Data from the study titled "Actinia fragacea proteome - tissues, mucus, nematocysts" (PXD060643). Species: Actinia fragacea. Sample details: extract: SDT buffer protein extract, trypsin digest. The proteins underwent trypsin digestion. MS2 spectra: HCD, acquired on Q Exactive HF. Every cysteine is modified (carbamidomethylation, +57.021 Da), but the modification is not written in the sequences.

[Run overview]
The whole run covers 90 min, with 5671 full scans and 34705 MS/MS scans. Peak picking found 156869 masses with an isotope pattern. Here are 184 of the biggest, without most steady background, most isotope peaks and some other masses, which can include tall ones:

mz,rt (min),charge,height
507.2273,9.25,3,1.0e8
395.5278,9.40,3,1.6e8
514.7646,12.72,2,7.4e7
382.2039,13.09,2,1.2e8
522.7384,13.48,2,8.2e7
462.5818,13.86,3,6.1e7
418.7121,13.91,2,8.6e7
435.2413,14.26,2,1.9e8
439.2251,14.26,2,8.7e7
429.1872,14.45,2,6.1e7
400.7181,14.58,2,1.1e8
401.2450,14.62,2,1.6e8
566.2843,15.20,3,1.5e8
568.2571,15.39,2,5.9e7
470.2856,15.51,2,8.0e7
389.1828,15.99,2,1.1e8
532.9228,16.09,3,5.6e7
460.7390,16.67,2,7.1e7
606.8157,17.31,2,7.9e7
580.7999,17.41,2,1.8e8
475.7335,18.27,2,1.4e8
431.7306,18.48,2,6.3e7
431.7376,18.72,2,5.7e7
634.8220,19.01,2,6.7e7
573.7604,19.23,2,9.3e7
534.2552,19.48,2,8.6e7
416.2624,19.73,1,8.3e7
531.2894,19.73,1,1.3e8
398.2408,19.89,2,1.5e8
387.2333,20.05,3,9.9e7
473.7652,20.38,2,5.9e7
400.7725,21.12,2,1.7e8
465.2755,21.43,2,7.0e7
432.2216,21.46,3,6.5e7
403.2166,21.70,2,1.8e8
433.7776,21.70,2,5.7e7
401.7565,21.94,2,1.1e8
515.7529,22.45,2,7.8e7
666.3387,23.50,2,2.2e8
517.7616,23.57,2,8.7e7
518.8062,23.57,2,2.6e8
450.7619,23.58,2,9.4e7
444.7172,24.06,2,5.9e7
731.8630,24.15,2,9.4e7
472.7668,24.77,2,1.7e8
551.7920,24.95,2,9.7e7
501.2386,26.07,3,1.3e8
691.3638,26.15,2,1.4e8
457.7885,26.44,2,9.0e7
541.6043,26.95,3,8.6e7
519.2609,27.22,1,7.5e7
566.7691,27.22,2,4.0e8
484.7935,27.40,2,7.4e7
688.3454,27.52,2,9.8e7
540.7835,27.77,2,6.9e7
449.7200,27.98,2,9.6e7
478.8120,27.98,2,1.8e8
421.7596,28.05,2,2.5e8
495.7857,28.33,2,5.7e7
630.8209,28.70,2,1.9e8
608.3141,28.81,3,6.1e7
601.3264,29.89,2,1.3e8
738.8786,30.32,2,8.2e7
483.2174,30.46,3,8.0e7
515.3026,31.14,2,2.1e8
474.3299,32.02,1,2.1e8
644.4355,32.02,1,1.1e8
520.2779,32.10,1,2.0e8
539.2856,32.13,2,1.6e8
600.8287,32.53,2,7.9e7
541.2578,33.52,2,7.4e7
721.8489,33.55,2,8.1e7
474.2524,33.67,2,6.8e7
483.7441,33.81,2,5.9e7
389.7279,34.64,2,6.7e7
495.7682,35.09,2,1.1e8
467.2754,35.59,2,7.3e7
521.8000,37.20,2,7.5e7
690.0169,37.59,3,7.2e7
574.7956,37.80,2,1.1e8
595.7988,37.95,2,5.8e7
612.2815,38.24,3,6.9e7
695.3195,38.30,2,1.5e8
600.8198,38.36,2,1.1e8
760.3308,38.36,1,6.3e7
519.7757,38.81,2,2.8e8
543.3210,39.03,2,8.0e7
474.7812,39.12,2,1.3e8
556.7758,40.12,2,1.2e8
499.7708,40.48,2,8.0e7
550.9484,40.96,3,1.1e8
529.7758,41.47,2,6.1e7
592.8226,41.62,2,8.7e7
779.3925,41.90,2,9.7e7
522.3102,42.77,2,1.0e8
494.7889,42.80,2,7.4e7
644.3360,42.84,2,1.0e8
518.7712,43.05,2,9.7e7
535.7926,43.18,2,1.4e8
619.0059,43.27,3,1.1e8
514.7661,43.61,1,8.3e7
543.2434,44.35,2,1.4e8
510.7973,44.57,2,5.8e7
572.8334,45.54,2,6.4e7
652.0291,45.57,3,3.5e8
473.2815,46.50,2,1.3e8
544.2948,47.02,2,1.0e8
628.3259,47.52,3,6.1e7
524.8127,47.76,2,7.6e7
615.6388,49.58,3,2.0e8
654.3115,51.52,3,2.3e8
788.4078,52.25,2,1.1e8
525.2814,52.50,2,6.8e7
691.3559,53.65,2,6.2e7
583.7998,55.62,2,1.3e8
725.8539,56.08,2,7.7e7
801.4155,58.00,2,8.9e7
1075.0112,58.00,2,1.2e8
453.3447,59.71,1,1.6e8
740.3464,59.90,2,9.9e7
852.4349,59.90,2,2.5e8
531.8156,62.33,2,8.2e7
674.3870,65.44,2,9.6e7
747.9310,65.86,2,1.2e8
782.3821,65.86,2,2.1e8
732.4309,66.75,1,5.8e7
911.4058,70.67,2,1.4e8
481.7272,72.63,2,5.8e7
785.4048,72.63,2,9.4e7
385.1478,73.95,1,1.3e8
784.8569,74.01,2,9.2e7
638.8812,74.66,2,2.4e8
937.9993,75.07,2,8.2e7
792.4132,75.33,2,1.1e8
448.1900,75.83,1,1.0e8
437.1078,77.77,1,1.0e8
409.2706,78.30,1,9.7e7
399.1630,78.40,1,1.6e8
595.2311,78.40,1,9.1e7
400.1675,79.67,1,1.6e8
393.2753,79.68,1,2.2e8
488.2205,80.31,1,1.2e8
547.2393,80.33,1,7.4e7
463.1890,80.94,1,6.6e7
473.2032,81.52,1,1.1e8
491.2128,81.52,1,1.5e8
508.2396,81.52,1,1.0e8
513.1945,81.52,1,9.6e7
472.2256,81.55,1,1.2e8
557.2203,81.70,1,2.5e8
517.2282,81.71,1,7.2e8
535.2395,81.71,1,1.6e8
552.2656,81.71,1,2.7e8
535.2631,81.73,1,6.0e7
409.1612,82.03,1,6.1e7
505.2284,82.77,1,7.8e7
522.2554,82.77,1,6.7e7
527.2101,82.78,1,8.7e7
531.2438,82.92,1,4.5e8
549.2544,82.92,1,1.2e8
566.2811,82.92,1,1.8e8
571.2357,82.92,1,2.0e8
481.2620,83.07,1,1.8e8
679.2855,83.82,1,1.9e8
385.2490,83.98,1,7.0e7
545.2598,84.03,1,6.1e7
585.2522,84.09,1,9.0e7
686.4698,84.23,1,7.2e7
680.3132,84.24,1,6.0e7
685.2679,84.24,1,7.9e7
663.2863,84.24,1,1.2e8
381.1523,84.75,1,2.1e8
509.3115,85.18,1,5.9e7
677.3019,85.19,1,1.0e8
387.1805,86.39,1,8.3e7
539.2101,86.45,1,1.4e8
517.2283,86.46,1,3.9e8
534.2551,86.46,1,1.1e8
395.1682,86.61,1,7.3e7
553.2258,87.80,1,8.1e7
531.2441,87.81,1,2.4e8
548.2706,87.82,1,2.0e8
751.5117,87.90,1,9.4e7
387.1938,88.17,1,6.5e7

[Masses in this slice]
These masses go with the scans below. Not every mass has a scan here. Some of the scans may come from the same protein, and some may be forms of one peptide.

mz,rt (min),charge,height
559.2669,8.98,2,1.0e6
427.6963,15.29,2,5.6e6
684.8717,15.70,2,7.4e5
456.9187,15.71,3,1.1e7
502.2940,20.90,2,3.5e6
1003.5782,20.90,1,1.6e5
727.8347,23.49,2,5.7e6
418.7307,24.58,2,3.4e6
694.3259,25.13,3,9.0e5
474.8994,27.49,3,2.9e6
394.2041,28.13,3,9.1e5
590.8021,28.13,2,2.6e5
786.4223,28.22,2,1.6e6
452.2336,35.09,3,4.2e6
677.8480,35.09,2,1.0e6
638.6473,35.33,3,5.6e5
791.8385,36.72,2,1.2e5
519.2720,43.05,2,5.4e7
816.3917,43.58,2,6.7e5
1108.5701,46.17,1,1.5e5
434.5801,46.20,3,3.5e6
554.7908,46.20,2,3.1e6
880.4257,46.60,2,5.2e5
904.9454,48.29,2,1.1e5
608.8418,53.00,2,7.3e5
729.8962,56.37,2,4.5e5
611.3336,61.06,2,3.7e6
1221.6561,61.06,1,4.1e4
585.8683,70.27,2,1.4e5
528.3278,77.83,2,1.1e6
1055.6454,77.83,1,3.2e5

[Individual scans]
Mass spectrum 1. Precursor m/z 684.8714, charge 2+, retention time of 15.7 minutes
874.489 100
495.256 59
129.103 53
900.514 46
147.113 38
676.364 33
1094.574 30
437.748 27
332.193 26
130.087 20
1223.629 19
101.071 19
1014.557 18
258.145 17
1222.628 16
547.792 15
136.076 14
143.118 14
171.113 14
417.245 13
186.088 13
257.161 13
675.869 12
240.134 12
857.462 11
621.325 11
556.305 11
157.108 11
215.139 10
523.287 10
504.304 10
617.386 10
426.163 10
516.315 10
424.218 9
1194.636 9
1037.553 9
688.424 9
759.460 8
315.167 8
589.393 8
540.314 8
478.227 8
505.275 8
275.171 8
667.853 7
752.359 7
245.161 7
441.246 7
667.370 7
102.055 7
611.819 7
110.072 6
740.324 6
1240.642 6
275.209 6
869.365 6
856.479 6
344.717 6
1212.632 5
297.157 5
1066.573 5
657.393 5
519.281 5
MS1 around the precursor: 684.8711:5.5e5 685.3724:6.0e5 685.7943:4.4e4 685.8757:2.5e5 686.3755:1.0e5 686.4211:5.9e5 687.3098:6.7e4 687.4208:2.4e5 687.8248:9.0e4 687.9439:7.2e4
Candidates, best first:
- RPLHIAADYGQK (confidence 99%)
Interpreted peaks:
101.07: Q immonium
110.07: H immonium
129.10: y1-H2O
130.09: y1-NH3
136.08: Y immonium
147.11: y1
186.09: int(GQ)
257.16: y2-H2O
258.15: y2-NH3
275.17: y2
315.17: y3-NH3
332.19: y3
344.72: b6²⁺
424.22: y8-H2O²⁺
437.75: b8²⁺
478.23: y4-NH3
495.26: y4
504.30: b4
519.28: b9²⁺
547.79: b10²⁺
589.39: a5
611.82: b11²⁺
617.39: b5
675.87: precursor-H2O²⁺
676.36: precursor-NH3²⁺
688.42: b6
752.36: y7
759.46: b7
856.48: b8-H2O
857.46: b8-NH3
874.49: b8
1037.55: b9
1066.57: a10
1094.57: b10
1194.64: y11-H2O
1212.63: y11
1222.63: b11
1223.63: b11+i

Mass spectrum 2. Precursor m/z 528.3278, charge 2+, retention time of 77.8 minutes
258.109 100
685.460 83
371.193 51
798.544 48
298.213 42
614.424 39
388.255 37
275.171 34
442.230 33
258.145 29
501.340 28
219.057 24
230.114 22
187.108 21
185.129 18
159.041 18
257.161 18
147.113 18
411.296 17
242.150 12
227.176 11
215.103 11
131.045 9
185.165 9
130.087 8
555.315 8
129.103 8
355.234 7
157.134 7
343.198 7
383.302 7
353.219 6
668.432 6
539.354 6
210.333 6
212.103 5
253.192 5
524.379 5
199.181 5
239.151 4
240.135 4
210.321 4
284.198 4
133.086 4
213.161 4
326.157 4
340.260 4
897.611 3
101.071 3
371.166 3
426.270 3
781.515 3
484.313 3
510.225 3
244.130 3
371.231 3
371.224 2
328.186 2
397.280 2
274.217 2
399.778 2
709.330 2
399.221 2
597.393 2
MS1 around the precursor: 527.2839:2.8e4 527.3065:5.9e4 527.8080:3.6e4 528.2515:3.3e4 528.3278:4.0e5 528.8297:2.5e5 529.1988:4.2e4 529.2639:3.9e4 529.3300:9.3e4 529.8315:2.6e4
Candidates, best first:
- (+43.01)-DVLALLLQK (confidence 90%)
Interpreted peaks:
101.07: Q immonium
129.10: y1-H2O
130.09: y1-NH3
131.05: a1
147.11: y1
157.13: int(LA-CO)
159.04: b1
185.13: int(LA)
185.17: int(VL-CO)
199.18: int(LL-CO)
213.16: int(VL)
227.18: int(LL)
230.11: a2
242.15: int(LQ)
257.16: y2-H2O
258.11: b2
258.15: y2-NH3
275.17: y2
284.20: int(VLA)
298.21: int(LAL)
340.26: int(LLL)
343.20: a3
355.23: int(LLQ)
371.19: b3
371.23: y3-NH3
388.26: y3
397.28: int(VLAL)
399.78: y7²⁺
411.30: int(LALL)
442.23: b4
484.31: y4-NH3
501.34: y4
555.32: b5
597.39: y5-NH3
614.42: y5
668.43: y6-NH3
685.46: y6
781.52: y7-NH3
798.54: y7
897.61: y8

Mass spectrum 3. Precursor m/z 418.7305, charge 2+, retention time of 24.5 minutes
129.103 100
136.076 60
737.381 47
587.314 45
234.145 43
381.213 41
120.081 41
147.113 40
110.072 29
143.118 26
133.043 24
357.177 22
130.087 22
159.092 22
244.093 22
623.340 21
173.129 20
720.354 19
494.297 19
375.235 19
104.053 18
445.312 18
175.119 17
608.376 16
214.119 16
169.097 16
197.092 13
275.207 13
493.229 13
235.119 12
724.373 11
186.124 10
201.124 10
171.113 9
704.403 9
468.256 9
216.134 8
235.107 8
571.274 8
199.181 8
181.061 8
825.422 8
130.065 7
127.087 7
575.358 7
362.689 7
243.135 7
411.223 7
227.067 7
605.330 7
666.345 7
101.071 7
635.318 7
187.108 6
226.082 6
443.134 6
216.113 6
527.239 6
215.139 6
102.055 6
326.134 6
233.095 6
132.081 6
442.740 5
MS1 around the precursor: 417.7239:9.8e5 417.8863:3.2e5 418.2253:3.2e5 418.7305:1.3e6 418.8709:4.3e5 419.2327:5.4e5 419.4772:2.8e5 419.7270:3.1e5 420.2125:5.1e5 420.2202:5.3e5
Candidates, best first:
- VNELFSK (confidence 99%)
Interpreted peaks:
102.06: E immonium
120.08: F immonium
129.10: y1-H2O
130.09: y1-NH3
147.11: y1
186.12: a2
197.09: b2-NH3
214.12: b2
216.13: y2-H2O
234.15: y2
326.13: b3-NH3
357.18: int(NEL)
381.21: y3
494.30: y4
605.33: y5-H2O
623.34: y5
720.35: y6-NH3
737.38: y6

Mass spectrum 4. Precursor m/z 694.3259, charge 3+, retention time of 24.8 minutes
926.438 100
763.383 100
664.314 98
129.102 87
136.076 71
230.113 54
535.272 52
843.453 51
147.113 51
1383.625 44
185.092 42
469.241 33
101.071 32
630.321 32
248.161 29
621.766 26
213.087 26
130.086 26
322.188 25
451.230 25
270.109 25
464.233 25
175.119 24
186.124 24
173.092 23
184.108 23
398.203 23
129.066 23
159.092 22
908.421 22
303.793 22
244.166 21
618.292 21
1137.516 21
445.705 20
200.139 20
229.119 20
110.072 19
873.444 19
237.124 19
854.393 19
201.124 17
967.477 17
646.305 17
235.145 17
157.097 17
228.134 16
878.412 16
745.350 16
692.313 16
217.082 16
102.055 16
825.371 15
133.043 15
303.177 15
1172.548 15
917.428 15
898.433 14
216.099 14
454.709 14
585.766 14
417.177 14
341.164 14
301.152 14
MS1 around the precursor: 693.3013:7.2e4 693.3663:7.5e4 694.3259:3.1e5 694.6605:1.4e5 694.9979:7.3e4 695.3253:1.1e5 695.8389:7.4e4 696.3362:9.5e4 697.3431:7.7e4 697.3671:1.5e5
Candidates, best first:
- GATPN(+0.98)GKAPDGSTYVEASETK (confidence 85%)
Interpreted peaks:
101.07: a2
102.06: E immonium
129.07: b2
129.10: y1-H2O
130.09: y1-NH3
136.08: Y immonium
147.11: y1
173.09: int(AT)
185.09: int(PN(+0.98)-CO)
186.12: int(GK)
200.14: int(KA)
201.12: int(VE-CO)
213.09: int(PN(+0.98))
217.08: int(SE)
229.12: int(VE)
230.11: b3
248.16: y2
270.11: int(PN(+0.98)G)
301.15: int(N(+0.98)GK)
341.16: b8-NH3²⁺
398.20: b9²⁺
464.23: y4
469.24: int(PN(+0.98)GKA)
535.27: y5
646.31: y6-H2O
664.31: y6
692.31: y13²⁺
763.38: y7
926.44: y8
1137.52: b13-H2O
1383.63: y13

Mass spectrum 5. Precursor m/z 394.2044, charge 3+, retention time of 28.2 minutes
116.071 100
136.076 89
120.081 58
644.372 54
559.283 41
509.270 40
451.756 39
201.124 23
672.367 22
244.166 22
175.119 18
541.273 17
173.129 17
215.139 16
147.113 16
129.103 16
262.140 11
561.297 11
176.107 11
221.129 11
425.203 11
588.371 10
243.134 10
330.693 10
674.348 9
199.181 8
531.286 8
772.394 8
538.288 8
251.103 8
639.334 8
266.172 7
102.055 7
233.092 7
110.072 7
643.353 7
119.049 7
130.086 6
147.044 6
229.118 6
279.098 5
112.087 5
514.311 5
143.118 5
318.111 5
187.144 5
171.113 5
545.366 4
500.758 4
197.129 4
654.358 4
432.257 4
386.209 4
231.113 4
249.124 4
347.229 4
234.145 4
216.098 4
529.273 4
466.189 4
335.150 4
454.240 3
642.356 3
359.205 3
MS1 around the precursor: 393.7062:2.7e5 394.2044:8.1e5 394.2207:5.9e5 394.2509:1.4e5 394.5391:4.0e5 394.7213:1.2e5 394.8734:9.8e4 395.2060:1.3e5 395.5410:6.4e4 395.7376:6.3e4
Candidates, best first:
- YDIEESIRR (confidence 99%)
Interpreted peaks:
102.06: E immonium
112.09: R-NH3 immonium
136.08: Y immonium
175.12: y1
251.10: a2
266.17: y4²⁺
279.10: b2
330.69: y5²⁺
386.21: y6-H2O²⁺
451.76: y7²⁺
500.76: y8-NH3²⁺
509.27: y8²⁺
514.31: y4-NH3
643.35: y5-NH3
772.39: y6-NH3

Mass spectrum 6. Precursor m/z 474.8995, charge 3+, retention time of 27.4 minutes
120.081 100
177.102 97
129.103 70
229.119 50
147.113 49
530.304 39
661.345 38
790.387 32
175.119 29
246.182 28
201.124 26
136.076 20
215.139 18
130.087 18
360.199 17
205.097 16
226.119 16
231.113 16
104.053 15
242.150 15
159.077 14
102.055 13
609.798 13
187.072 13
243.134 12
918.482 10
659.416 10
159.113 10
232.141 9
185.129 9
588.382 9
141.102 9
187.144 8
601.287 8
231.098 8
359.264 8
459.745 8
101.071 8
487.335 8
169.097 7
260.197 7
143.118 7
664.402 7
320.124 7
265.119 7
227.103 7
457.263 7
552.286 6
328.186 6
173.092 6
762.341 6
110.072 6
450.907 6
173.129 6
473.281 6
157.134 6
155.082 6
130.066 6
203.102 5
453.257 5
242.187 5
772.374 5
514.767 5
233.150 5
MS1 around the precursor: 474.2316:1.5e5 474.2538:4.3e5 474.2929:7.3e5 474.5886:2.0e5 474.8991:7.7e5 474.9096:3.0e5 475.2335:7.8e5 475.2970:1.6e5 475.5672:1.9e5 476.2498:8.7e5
Candidates, best first:
- GFDANKEMGLQGR (confidence 99%)
Interpreted peaks:
101.07: Q immonium
102.06: E immonium
104.05: M immonium
120.08: F immonium
159.08: int(DA-CO)
175.12: y1
177.10: a2
187.07: int(DA)
205.10: b2
232.14: y2
242.15: int(LQ)
320.12: b3
360.20: y3
459.75: y8²⁺
473.28: y4
530.30: y5
552.29: y10²⁺
601.29: y11-NH3²⁺
609.80: y11²⁺
661.35: y6
762.34: b7
772.37: y7-H2O
790.39: y7
918.48: y8

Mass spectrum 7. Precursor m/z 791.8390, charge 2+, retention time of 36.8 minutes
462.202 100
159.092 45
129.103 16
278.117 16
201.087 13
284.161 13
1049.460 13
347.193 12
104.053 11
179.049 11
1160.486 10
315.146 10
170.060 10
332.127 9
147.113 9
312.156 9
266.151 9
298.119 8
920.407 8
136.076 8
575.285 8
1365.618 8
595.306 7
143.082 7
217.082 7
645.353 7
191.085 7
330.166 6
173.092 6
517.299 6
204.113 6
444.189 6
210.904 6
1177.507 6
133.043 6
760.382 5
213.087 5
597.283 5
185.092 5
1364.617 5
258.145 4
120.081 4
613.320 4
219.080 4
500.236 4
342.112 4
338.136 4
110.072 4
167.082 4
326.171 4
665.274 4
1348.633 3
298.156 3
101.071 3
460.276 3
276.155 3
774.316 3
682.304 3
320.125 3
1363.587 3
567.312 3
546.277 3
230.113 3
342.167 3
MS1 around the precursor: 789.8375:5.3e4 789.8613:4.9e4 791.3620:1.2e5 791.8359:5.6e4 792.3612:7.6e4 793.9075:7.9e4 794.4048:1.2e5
Candidates, best first:
- SMWEECDQGIAEK (confidence 90%)
Interpreted peaks:
101.07: Q immonium
104.05: M immonium
129.10: y1-H2O
133.04: C(cam) immonium
147.11: y1
159.09: W immonium
191.09: a2
219.08: b2
258.15: y2-H2O
276.16: y2
330.17: y3-NH3
347.19: y3
460.28: y4
517.30: y5
645.35: y6
760.38: y7
920.41: y8
1049.46: y9
1160.49: y10-H2O

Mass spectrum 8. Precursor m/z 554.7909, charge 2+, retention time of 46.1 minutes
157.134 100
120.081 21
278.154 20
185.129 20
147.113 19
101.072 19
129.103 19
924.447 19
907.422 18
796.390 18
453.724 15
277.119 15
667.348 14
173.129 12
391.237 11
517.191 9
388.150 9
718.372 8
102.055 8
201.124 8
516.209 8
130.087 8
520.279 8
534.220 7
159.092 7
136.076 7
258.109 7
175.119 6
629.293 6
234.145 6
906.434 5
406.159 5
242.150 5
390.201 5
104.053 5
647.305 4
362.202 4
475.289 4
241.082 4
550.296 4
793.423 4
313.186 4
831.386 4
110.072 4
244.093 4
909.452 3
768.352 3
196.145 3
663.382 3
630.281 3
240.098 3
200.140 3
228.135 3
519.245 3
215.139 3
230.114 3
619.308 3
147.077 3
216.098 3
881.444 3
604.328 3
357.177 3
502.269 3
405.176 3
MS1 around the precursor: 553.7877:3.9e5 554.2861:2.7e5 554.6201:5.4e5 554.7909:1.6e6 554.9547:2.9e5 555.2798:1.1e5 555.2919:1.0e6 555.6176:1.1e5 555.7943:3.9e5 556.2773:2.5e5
Candidates, best first:
- AIQEFEIMK (confidence 99%)
Interpreted peaks:
101.07: Q immonium
102.06: E immonium
104.05: M immonium
120.08: F immonium
129.10: y1-H2O
130.09: y1-NH3
147.11: y1
157.13: a2
185.13: b2
230.11: int(QE-CO)
240.10: int(QE-H2O)
242.15: int(IQ)
258.11: int(QE)
277.12: int(EF)
278.15: y2
313.19: b3
388.15: int(EFE-H2O)
390.20: int(FEI)
391.24: y3
405.18: int(QEF)
406.16: int(EFE)
453.72: y7-H2O²⁺
502.27: y4-H2O
519.25: int(EFEI)
520.28: y4
534.22: int(QEFE)
667.35: y5
796.39: y6
906.43: y7-H2O
907.42: y7-NH3
924.45: y7

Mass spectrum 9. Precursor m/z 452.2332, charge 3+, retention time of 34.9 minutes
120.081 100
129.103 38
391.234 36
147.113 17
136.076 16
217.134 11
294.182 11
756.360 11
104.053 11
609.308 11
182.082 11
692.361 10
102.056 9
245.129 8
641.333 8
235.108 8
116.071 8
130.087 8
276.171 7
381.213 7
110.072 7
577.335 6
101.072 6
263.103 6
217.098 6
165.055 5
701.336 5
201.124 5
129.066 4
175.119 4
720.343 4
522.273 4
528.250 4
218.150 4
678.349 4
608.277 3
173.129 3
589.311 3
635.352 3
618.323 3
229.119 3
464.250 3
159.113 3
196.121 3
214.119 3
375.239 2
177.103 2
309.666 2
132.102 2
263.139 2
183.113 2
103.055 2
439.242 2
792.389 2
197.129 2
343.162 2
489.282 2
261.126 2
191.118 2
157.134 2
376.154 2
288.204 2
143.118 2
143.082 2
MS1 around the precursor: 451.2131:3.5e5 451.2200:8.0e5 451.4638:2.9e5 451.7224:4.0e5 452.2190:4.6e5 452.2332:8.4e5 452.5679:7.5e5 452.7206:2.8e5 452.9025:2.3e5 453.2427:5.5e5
Candidates, best first:
- FKVNEQSMPFK (confidence 99%)
Interpreted peaks:
101.07: Q immonium
102.06: E immonium
104.05: M immonium
120.08: F immonium
129.10: y1-H2O
130.09: y1-NH3
147.11: y1
196.12: y3²⁺
214.12: int(VN)
217.13: int(PF-CO)
245.13: int(PF)
276.17: b2
294.18: y2
309.67: b5²⁺
343.16: int(VNE)
375.24: b3
391.23: y3
489.28: b4
522.27: y4
609.31: y5
618.32: b5
720.34: y6-NH3

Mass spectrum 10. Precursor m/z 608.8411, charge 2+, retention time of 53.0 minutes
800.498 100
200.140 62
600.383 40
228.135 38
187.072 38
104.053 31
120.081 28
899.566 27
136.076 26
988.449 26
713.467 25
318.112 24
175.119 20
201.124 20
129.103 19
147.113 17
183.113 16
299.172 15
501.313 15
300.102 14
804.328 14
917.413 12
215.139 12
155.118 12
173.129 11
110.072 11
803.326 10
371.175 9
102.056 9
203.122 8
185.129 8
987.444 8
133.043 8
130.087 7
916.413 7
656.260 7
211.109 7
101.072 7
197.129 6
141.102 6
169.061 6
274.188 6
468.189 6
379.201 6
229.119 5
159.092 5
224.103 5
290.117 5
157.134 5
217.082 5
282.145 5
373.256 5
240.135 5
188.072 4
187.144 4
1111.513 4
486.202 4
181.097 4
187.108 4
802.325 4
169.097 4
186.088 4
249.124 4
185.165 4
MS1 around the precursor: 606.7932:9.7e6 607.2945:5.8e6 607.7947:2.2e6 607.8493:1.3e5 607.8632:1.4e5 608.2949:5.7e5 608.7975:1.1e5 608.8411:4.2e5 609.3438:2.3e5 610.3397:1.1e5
Candidates, best first: unknown

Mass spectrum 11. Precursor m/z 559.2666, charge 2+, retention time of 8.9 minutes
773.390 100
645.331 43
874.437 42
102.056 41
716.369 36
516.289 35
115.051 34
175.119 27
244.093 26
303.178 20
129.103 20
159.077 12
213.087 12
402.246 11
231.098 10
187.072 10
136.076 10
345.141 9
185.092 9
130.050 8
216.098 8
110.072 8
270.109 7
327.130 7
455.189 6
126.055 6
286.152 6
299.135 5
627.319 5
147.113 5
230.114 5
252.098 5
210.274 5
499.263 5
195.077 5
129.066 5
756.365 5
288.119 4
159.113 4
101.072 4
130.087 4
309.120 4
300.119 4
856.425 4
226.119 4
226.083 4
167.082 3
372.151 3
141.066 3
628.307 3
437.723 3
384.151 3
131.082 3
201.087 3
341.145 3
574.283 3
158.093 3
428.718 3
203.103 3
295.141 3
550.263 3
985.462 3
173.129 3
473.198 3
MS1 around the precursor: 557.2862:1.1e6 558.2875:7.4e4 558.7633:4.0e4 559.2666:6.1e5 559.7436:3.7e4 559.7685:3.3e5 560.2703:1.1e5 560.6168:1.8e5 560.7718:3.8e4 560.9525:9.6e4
Candidates, best first:
- GGETGAENVQR (confidence 99%)
Interpreted peaks:
101.07: Q immonium
102.06: E immonium
115.05: b2
129.07: int(GA)
131.08: int(TG-CO)
141.07: int(TG-H2O)
158.09: y1-NH3
159.08: int(TG)
175.12: y1
187.07: int(GE)
201.09: int(AE)
203.10: int(ET-CO)
213.09: int(ET-H2O)
216.10: a3
226.08: b3-H2O
230.11: int(TGA)
231.10: int(ET)
244.09: b3
270.11: int(GET-H2O)
286.15: y2-NH3
288.12: int(GET)
303.18: y2
327.13: b4-H2O
345.14: b4
372.15: int(GAEN)
384.15: b5-H2O
402.25: y3
428.72: y8-H2O²⁺
437.72: y8²⁺
455.19: b6-H2O
473.20: b6
499.26: y4-NH3
516.29: y4
550.26: precursor-H2O²⁺
627.32: y5-H2O
628.31: y5-NH3
645.33: y5
716.37: y6
756.37: y7-NH3
773.39: y7
856.43: y8-H2O
874.44: y8
985.46: y9-H2O

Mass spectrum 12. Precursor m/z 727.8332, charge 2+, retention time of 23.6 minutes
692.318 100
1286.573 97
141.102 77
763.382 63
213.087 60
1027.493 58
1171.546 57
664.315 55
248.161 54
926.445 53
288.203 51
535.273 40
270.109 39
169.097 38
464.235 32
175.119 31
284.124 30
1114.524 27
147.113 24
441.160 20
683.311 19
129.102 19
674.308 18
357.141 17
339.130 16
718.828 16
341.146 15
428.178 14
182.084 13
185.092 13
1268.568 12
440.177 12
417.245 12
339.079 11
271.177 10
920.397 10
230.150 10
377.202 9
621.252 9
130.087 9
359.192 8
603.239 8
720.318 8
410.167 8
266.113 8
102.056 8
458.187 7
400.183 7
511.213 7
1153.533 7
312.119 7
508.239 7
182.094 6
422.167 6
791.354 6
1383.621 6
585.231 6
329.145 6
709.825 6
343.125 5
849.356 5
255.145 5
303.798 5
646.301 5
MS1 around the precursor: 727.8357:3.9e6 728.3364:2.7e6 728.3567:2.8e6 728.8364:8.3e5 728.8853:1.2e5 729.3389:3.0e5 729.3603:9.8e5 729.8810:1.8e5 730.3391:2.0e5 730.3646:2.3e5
Compared with scan 4, the neutral mass is about 626.30 Da lighter. The peaks in common include that scan's y2, y4, y5, y6, y7, y8, y13 and y13²⁺.
Candidates, best first:
- APDGSTYVEASETK (confidence 90%)
Interpreted peaks:
102.06: E immonium
129.10: y1-H2O
130.09: y1-NH3
141.10: a2
147.11: y1
169.10: b2
185.09: int(PD-CO)
213.09: int(PD)
230.15: y2-H2O
248.16: y2
266.11: b3-H2O
270.11: int(PDG)
284.12: b3
341.15: b4
357.14: int(PDGS)
359.19: y3-H2O
377.20: y3
400.18: a5
410.17: b5-H2O
428.18: b5
458.19: int(PDGST)
464.24: y4
511.21: b6-H2O
535.27: y5
621.25: int(PDGSTY)
646.30: y6-H2O
664.32: y6
683.31: y13-H2O²⁺
692.32: y13²⁺
718.83: precursor-H2O²⁺
763.38: y7
791.35: b8
920.40: b9
926.45: y8
1027.49: y9
1114.52: y10
1153.53: y11-H2O
1171.55: y11
1268.57: y12-H2O
1286.57: y12
1383.62: y13

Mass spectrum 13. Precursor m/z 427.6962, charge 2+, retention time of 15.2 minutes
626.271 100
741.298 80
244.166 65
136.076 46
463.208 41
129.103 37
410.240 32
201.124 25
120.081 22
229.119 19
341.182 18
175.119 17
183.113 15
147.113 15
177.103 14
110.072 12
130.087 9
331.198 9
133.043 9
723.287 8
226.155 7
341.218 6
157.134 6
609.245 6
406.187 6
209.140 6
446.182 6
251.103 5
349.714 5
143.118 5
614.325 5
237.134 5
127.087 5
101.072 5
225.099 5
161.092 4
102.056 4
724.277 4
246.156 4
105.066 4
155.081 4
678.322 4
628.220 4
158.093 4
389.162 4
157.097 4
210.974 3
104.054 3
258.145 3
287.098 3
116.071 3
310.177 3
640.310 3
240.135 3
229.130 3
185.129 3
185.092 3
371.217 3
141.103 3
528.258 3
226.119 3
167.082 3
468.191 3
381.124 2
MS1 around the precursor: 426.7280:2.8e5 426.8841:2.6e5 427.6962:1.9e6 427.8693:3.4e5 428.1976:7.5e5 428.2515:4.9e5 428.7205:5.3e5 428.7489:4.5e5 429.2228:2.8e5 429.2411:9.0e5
Candidates, best first:
- IDYGCAR (confidence 99%)
Interpreted peaks:
133.04: C(cam) immonium
136.08: Y immonium
158.09: y1-NH3
175.12: y1
201.12: a2
229.12: b2
229.13: y2-NH3
246.16: y2
381.12: int(YGC)
389.16: y3-NH3
406.19: y3
446.18: y4-NH3
463.21: y4
626.27: y5
723.29: y6-H2O
724.28: y6-NH3
741.30: y6

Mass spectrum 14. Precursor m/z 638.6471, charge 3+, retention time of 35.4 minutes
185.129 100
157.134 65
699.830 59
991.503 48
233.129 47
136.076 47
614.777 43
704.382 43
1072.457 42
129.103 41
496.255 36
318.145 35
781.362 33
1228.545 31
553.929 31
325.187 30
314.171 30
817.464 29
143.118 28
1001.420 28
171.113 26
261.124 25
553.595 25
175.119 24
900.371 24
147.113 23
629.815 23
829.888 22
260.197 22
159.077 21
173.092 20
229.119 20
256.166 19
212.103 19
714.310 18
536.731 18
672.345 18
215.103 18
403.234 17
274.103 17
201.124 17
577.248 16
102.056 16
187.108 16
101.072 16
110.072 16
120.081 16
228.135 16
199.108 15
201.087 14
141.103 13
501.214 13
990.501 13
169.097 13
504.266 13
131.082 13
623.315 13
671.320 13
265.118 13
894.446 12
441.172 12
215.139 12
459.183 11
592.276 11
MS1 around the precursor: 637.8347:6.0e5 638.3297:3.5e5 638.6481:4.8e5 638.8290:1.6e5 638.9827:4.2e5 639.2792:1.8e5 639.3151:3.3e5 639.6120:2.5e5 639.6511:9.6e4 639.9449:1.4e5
Candidates, best first:
- ALAPYGIGVATGEHCQNR (confidence 99%)
Interpreted peaks:
101.07: Q immonium
102.06: E immonium
110.07: H immonium
136.08: Y immonium
157.13: a2
175.12: y1
185.13: b2
228.14: int(GIG)
256.17: b3
318.15: int(PYG)
501.21: y8²⁺
536.73: y9²⁺
553.60: y15³⁺
553.93: y15³⁺+i
577.25: y4
614.78: y11²⁺
671.32: y12²⁺
699.83: y13²⁺
714.31: y5
781.36: y14²⁺
829.89: y15²⁺
900.37: y7
1001.42: y8
1072.46: y9
1228.55: y11

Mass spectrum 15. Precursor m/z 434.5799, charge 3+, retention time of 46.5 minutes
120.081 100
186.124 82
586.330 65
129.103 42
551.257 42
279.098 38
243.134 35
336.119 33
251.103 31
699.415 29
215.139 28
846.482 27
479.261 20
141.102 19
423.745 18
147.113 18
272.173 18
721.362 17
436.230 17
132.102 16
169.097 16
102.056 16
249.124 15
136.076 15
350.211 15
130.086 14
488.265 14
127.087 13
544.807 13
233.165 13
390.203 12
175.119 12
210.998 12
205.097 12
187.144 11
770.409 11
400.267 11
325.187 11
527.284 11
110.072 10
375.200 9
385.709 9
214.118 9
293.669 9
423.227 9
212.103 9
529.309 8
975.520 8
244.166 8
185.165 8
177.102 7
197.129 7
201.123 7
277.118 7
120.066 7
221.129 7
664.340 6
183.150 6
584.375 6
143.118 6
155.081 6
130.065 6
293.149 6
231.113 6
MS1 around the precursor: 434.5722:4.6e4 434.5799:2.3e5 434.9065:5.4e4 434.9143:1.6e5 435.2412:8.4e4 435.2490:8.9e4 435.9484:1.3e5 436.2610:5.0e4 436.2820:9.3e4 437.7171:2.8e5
Candidates, best first:
- NVLEFLGEKPR (confidence 99%)
Interpreted peaks:
102.06: E immonium
120.08: F immonium
175.12: y1
186.12: a2
214.12: b2
215.14: int(LE-CO)
243.13: int(LE)
249.12: int(EF-CO)
272.17: y2
277.12: int(EF)
293.67: y5²⁺
350.21: y6²⁺
390.20: int(LEF)
400.27: y3
423.75: y7²⁺
479.26: y8-H2O²⁺
488.27: y8²⁺
529.31: y4
544.81: y9²⁺
586.33: y5
699.42: y6
846.48: y7
975.52: y8

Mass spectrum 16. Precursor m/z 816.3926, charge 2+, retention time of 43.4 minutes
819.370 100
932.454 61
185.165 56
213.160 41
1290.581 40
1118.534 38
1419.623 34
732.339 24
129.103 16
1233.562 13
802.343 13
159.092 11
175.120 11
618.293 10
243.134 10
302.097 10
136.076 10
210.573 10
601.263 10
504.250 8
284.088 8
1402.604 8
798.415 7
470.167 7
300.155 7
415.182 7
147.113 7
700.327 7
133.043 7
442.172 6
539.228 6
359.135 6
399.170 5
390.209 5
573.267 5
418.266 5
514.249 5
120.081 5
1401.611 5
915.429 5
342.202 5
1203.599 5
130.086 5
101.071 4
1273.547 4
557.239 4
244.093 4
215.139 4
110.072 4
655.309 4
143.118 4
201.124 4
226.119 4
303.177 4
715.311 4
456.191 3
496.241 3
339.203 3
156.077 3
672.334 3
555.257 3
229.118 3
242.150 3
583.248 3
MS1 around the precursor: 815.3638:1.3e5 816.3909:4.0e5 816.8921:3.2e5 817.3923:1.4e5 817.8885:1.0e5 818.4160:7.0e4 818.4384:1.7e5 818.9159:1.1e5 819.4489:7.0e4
Candidates, best first:
- VLEGDWLSNNNSQR (confidence 99%)
Interpreted peaks:
101.07: Q immonium
159.09: W immonium
175.12: y1
185.17: a2
201.12: int(LS)
213.16: b2
215.14: int(LE-CO)
243.13: int(LE)
284.09: int(EGD-H2O)
300.16: int(LEG)
302.10: int(EGD)
303.18: y2
342.20: b3
359.14: int(GDW)
390.21: y3
415.18: int(LEGD)
496.24: b5-H2O
504.25: y4
514.25: b5
601.26: y5-NH3
618.29: y5
672.33: a6
700.33: b6
715.31: y6-NH3
732.34: y6
802.34: y7-NH3
819.37: y7
915.43: y8-NH3
932.45: y8
1118.53: y9
1233.56: y10
1273.55: y11-NH3
1290.58: y11
1401.61: y12-H2O
1402.60: y12-NH3
1419.62: y12

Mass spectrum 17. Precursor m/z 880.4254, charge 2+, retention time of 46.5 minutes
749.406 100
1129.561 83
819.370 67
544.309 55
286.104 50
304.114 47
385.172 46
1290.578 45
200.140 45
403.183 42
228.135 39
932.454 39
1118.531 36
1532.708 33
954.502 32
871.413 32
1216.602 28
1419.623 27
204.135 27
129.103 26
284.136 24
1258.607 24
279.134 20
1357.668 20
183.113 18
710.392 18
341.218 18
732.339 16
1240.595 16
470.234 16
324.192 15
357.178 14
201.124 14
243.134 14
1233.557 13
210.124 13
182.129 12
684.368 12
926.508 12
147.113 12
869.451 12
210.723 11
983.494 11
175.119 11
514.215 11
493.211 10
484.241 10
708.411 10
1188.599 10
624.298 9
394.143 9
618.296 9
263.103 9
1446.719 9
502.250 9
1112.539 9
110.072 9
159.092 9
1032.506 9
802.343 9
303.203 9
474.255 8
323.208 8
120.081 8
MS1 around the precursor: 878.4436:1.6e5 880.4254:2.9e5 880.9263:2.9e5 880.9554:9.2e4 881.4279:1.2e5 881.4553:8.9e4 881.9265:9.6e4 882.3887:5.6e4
Against scan 16, the neutral mass is about 128.07 Da heavier. Recurring here: that scan's y5, y6, y7, y8, y9, y10, y11 and y12. Shifted by that mass: scan 16's b2 to 341.22 (b3 here).
Candidates, best first:
- QVLEGDWLSNNNSQR (confidence 99%)
Interpreted peaks:
159.09: W immonium
175.12: y1
200.14: a2
210.12: b2-H2O
228.14: b2
323.21: b3-H2O
324.19: b3-NH3
341.22: b3
618.30: y5
624.30: b6-H2O
732.34: y6
802.34: y7-NH3
819.37: y7
871.41: precursor-H2O²⁺
932.45: y8
1118.53: y9
1233.56: y10
1290.58: y11
1419.62: y12
1532.71: y13

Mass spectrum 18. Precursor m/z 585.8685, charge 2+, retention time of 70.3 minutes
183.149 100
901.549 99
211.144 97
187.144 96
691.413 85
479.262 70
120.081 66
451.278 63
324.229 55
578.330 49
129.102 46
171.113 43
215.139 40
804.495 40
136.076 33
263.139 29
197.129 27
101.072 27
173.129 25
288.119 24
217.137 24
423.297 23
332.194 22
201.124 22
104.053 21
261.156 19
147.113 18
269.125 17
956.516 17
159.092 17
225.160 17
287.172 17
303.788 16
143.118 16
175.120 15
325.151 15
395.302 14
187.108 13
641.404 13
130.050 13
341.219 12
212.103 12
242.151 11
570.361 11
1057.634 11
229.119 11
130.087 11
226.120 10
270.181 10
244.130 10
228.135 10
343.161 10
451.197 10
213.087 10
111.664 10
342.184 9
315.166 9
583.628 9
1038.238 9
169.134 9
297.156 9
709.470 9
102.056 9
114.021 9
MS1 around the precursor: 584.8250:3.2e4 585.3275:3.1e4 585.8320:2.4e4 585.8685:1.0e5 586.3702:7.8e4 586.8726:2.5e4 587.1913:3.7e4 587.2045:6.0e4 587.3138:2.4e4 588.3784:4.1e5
Candidates, best first:
- LGVPLLVFANK (confidence 99%)
Interpreted peaks:
120.08: F immonium
129.10: y1-H2O
130.09: y1-NH3
143.12: a2
147.11: y1
171.11: b2
244.13: y2-NH3
261.16: y2
270.18: b3
315.17: y3-NH3
324.23: int(PLL)
332.19: y3
423.30: int(VPLL)
451.28: y8²⁺
479.26: y4
570.36: int(PLLVF)
578.33: y5
641.40: int(PLLVFA)
691.41: y6
804.50: y7
901.55: y8
1057.63: y10

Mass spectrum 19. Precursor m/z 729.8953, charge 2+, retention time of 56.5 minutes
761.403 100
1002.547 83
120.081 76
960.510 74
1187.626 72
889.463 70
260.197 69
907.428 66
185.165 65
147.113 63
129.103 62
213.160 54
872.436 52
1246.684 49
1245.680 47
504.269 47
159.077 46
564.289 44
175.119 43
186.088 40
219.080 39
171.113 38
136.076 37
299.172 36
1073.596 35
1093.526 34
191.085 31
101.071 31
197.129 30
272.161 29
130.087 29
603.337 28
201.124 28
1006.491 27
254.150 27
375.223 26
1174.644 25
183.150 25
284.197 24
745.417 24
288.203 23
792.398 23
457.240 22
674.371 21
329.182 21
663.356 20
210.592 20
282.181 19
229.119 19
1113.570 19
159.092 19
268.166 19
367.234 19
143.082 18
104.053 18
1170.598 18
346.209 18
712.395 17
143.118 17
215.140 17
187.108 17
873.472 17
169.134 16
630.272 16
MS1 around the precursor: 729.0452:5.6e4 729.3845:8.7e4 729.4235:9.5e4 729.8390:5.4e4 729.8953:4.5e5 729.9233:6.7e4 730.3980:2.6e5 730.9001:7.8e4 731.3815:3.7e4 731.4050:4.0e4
Candidates, best first:
- TGLGQLQSAVEDIK (confidence 99%)
Interpreted peaks:
101.07: Q immonium
129.10: y1-H2O
130.09: y1-NH3
147.11: y1
159.08: b2
254.15: b3-H2O
260.20: y2
272.16: b3
299.17: int(LGQ)
329.18: b4
375.22: y3
457.24: b5
504.27: y4
603.34: y5
674.37: y6
761.40: y7
872.44: y8-NH3
889.46: y8
1002.55: y9
1113.57: y10-NH3
1170.60: y11-NH3
1187.63: y11

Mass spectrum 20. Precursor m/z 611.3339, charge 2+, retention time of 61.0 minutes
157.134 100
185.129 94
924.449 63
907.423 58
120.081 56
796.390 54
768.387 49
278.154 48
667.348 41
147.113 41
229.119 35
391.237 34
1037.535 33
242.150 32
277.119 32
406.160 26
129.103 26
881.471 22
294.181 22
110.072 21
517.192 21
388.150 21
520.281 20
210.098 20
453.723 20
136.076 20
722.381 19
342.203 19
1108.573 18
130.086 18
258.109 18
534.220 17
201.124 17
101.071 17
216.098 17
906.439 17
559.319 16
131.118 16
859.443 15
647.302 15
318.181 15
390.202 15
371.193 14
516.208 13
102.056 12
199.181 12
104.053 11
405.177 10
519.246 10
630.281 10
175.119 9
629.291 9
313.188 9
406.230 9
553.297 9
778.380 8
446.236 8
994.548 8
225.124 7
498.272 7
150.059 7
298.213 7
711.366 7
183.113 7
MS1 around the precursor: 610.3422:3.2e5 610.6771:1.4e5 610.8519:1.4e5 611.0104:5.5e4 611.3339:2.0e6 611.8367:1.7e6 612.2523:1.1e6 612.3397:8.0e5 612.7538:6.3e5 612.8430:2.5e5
Relative to scan 8, this peptide measures about 113.09 Da heavier. Recurring here: scan 8's y1, y2, y3, y4, y5, y6 and y7. Shifted by that mass: that scan's b2 to 298.21 (b3 here).
Candidates, best first:
- LAIQEFEIMK (confidence 99%)
Interpreted peaks:
101.07: Q immonium
102.06: E immonium
104.05: M immonium
120.08: F immonium
129.10: y1-H2O
130.09: y1-NH3
147.11: y1
157.13: a2
185.13: b2
242.15: int(IQ)
258.11: int(QE)
277.12: int(EF)
278.15: y2
298.21: b3
313.19: int(AIQ)
371.19: int(IQE)
388.15: int(EFE-H2O)
390.20: int(FEI)
391.24: y3
405.18: int(QEF)
406.16: int(EFE)
453.72: y7-H2O²⁺
519.25: int(EFEI)
520.28: y4
534.22: int(QEFE)
667.35: y5
778.38: y6-H2O
796.39: y6
906.44: y7-H2O
907.42: y7-NH3
924.45: y7
1037.54: y8
1108.57: y9

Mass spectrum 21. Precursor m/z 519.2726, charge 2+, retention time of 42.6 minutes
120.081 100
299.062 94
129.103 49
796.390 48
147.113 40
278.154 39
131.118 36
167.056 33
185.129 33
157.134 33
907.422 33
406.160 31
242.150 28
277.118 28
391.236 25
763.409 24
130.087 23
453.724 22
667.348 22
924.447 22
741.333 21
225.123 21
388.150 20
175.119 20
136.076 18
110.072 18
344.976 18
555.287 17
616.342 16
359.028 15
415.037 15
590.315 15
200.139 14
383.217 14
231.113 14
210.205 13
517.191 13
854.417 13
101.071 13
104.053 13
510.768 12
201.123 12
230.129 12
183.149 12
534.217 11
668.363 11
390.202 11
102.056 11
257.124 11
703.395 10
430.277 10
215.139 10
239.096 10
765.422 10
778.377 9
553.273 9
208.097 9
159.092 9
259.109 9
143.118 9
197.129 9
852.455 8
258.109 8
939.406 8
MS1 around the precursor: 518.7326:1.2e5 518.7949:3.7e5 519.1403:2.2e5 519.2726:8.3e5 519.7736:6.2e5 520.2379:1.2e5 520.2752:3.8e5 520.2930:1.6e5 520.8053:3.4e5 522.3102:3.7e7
Relative to scan 8, the neutral mass is about 71.04 Da lighter. Recurring here: that scan's y1, y2, y3, y5, y6 and y7. Shifted by that mass: scan 8's b3 to 242.15 (b2 here).
Candidates, best first:
- IQEFEIMK (confidence 99%)
Interpreted peaks:
101.07: Q immonium
102.06: E immonium
104.05: M immonium
120.08: F immonium
129.10: y1-H2O
130.09: y1-NH3
147.11: y1
225.12: b2-NH3
242.15: b2
278.15: y2
388.15: int(EFE-H2O)
390.20: int(FEI)
391.24: y3
406.16: int(EFE)
453.72: y7-H2O²⁺
534.22: int(QEFE)
667.35: y5
778.38: y6-H2O
796.39: y6
907.42: y7-NH3
924.45: y7

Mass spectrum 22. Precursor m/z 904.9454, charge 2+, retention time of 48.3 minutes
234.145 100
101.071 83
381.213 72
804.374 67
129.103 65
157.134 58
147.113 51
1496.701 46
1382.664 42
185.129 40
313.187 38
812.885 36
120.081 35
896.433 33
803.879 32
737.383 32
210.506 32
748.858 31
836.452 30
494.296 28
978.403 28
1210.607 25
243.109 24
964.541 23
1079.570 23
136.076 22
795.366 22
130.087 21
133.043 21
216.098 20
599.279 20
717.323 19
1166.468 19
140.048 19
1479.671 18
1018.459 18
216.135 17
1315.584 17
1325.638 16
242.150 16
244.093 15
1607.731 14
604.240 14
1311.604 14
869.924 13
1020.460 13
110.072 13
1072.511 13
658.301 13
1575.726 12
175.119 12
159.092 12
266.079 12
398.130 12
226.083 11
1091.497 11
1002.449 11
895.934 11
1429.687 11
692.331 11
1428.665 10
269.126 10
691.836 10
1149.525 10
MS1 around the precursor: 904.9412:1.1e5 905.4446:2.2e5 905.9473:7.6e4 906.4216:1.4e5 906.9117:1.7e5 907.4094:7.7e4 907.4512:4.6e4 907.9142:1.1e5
Compared with scan 3, this peptide measures about 972.43 Da heavier. Recurring here: that scan's y1, y2, y3, y4 and y6.
Candidates, best first:
- ALQNGDMDKVNELFSK (confidence 99%)
Interpreted peaks:
101.07: Q immonium
120.08: F immonium
129.10: y1-H2O
130.09: y1-NH3
147.11: y1
157.13: a2
185.13: b2
216.10: int(NE-CO)
216.14: y2-H2O
226.08: int(NE-H2O)
234.15: y2
242.15: int(LQ)
243.11: int(QN)
244.09: int(NE)
313.19: b3
381.21: y3
494.30: y4
599.28: b6
658.30: b12²⁺
691.84: y12²⁺
692.33: y12²⁺+i
737.38: y6
748.86: y13²⁺
803.88: y14-H2O²⁺
804.37: y14-NH3²⁺
812.89: y14²⁺
836.45: y7
895.93: precursor-H2O²⁺
896.43: precursor-NH3²⁺
964.54: y8
1072.51: b10
1079.57: y9
1210.61: y10
1315.58: b12
1325.64: y11
1382.66: y12
1428.67: b13
1479.67: y13-NH3
1496.70: y13
1575.73: b14
1607.73: y14-NH3

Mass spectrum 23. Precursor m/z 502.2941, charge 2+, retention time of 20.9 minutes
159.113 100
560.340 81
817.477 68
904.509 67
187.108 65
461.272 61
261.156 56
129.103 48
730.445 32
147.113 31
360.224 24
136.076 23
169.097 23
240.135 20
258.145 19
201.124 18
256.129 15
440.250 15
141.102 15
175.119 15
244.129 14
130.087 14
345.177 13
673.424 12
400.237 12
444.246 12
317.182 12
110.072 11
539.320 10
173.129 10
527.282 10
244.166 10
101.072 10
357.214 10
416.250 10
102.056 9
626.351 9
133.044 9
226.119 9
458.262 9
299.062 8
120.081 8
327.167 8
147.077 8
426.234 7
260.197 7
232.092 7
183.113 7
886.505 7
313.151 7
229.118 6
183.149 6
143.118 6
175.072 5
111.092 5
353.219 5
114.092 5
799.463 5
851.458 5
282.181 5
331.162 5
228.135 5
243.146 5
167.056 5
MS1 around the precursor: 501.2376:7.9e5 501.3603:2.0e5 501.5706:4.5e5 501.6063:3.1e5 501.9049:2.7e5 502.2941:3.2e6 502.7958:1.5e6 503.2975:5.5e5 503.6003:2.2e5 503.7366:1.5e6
Candidates, best first:
- VSSGIVTVNK (confidence 99%)
Interpreted peaks:
129.10: y1-H2O
130.09: y1-NH3
147.08: int(SS-CO)
147.11: y1
159.11: a2
169.10: b2-H2O
173.13: int(VT-CO)
175.07: int(SS)
183.11: int(VT-H2O)
187.11: b2
201.12: int(VT)
232.09: int(SSG)
240.14: int(SGI-H2O)
243.15: y2-H2O
244.13: y2-NH3
256.13: b3-H2O
258.15: int(SGI)
261.16: y2
313.15: b4-H2O
331.16: b4
345.18: int(SSGI)
357.21: y7-NH3²⁺
360.22: y3
400.24: y8-H2O²⁺
416.25: a5
426.23: b5-H2O
444.25: b5
461.27: y4
560.34: y5
626.35: b7-H2O
673.42: y6
730.45: y7
799.46: y8-H2O
817.48: y8
886.51: y9-H2O
904.51: y9

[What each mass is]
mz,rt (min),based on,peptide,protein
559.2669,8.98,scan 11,GGETGAENVQR,Myophilin-like (A0A6P8HDH6)
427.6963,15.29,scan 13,IDYGCAR,Death-associated protein kinase 3-like (A0A6P8H5A6)
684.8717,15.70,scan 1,RPLHIAADYGQK,Myotrophin-like (A0A6P8GY91)
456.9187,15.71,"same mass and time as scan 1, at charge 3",RPLHIAADYGQK,Myotrophin-like (A0A6P8GY91)
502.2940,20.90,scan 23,VSSGIVTVNK,"ATP synthase F(1) complex subunit delta, mitochondrial (A0A6P8HT25)"
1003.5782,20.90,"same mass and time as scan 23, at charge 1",VSSGIVTVNK,"ATP synthase F(1) complex subunit delta, mitochondrial (A0A6P8HT25)"
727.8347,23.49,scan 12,APDGSTYVEASETK,Myotrophin-like (A0A6P8GY91)
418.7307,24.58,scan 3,VNELFSK,Myotrophin-like (A0A6P8GY91)
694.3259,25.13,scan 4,GATPN(+0.98)GKAPDGSTYVEASETK,Myotrophin-like (A0A6P8GY91)
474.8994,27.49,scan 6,GFDANKEMGLQGR,Myotrophin-like (A0A6P8GY91)
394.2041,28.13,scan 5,YDIEESIRR,Annexin (A0A6P8HTJ7)
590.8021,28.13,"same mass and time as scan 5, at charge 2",YDIEESIRR,Annexin (A0A6P8HTJ7)
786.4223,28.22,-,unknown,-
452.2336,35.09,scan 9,FKVNEQSMPFK,Myophilin-like (A0A6P8HDH6)
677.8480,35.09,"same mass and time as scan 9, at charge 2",FKVNEQSMPFK,Myophilin-like (A0A6P8HDH6)
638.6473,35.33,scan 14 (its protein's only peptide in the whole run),ALAPYGIGVATGEHCQNR,Mitochondrial enolase superfamily member 1 (A0A6P8HXY0) (rests on one peptide)
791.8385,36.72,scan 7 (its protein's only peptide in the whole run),SMWEECDQGIAEK,Guanylate-binding protein 7-like (A0A6P8IMI9) (rests on one peptide)
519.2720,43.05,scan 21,IQEFEIMK,Death-associated protein kinase 3-like (A0A6P8H5A6)
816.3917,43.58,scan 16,VLEGDWLSNNNSQR,Death-associated protein kinase 3-like (A0A6P8H5A6)
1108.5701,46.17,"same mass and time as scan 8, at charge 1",AIQEFEIMK,Death-associated protein kinase 3-like (A0A6P8H5A6)
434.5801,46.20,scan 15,NVLEFLGEKPR,Death-associated protein kinase 3-like (A0A6P8H5A6)
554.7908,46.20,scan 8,AIQEFEIMK,Death-associated protein kinase 3-like (A0A6P8H5A6)
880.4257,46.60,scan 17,QVLEGDWLSNNNSQR,Death-associated protein kinase 3-like (A0A6P8H5A6)
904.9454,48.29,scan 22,ALQNGDMDKVNELFSK,Myotrophin-like (A0A6P8GY91)
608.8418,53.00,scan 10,unknown,-
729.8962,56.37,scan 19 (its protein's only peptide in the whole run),TGLGQLQSAVEDIK,Exocyst complex component 3-like (A0A6P8IVJ4) (rests on one peptide)
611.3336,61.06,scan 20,LAIQEFEIMK,Death-associated protein kinase 3-like (A0A6P8H5A6)
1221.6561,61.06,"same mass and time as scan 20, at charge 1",LAIQEFEIMK,Death-associated protein kinase 3-like (A0A6P8H5A6)
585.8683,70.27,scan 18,LGVPLLVFANK,ADP-ribosylation factor-like protein 3 (A0A6P8HPQ4)
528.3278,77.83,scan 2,(+43.01)-DVLALLLQK,Myotrophin-like (A0A6P8GY91)
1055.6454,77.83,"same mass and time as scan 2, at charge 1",(+43.01)-DVLALLLQK,Myotrophin-like (A0A6P8GY91)

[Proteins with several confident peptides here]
- Scans 1, 2, 3, 4, 6, 12 and 22: 7 peptides of Myotrophin-like (LOC116286781, A0A6P8GY91, Actinia tenebrosa). These scans cover residues 8-57 and 91-111 of its 123 residues.
- Scans 8, 13, 15, 16, 17, 20 and 21: 7 peptides of Death-associated protein kinase 3-like (LOC116288077, A0A6P8H5A6, Actinia tenebrosa). These scans cover residues 65-74, 105-115, 161-167 and 270-284 of its 333 residues.
- Scans 9 and 11: 2 peptides of Myophilin-like (LOC116290245, A0A6P8HDH6, Actinia tenebrosa). These scans cover residues 44-54 and 73-83 of its 196 residues.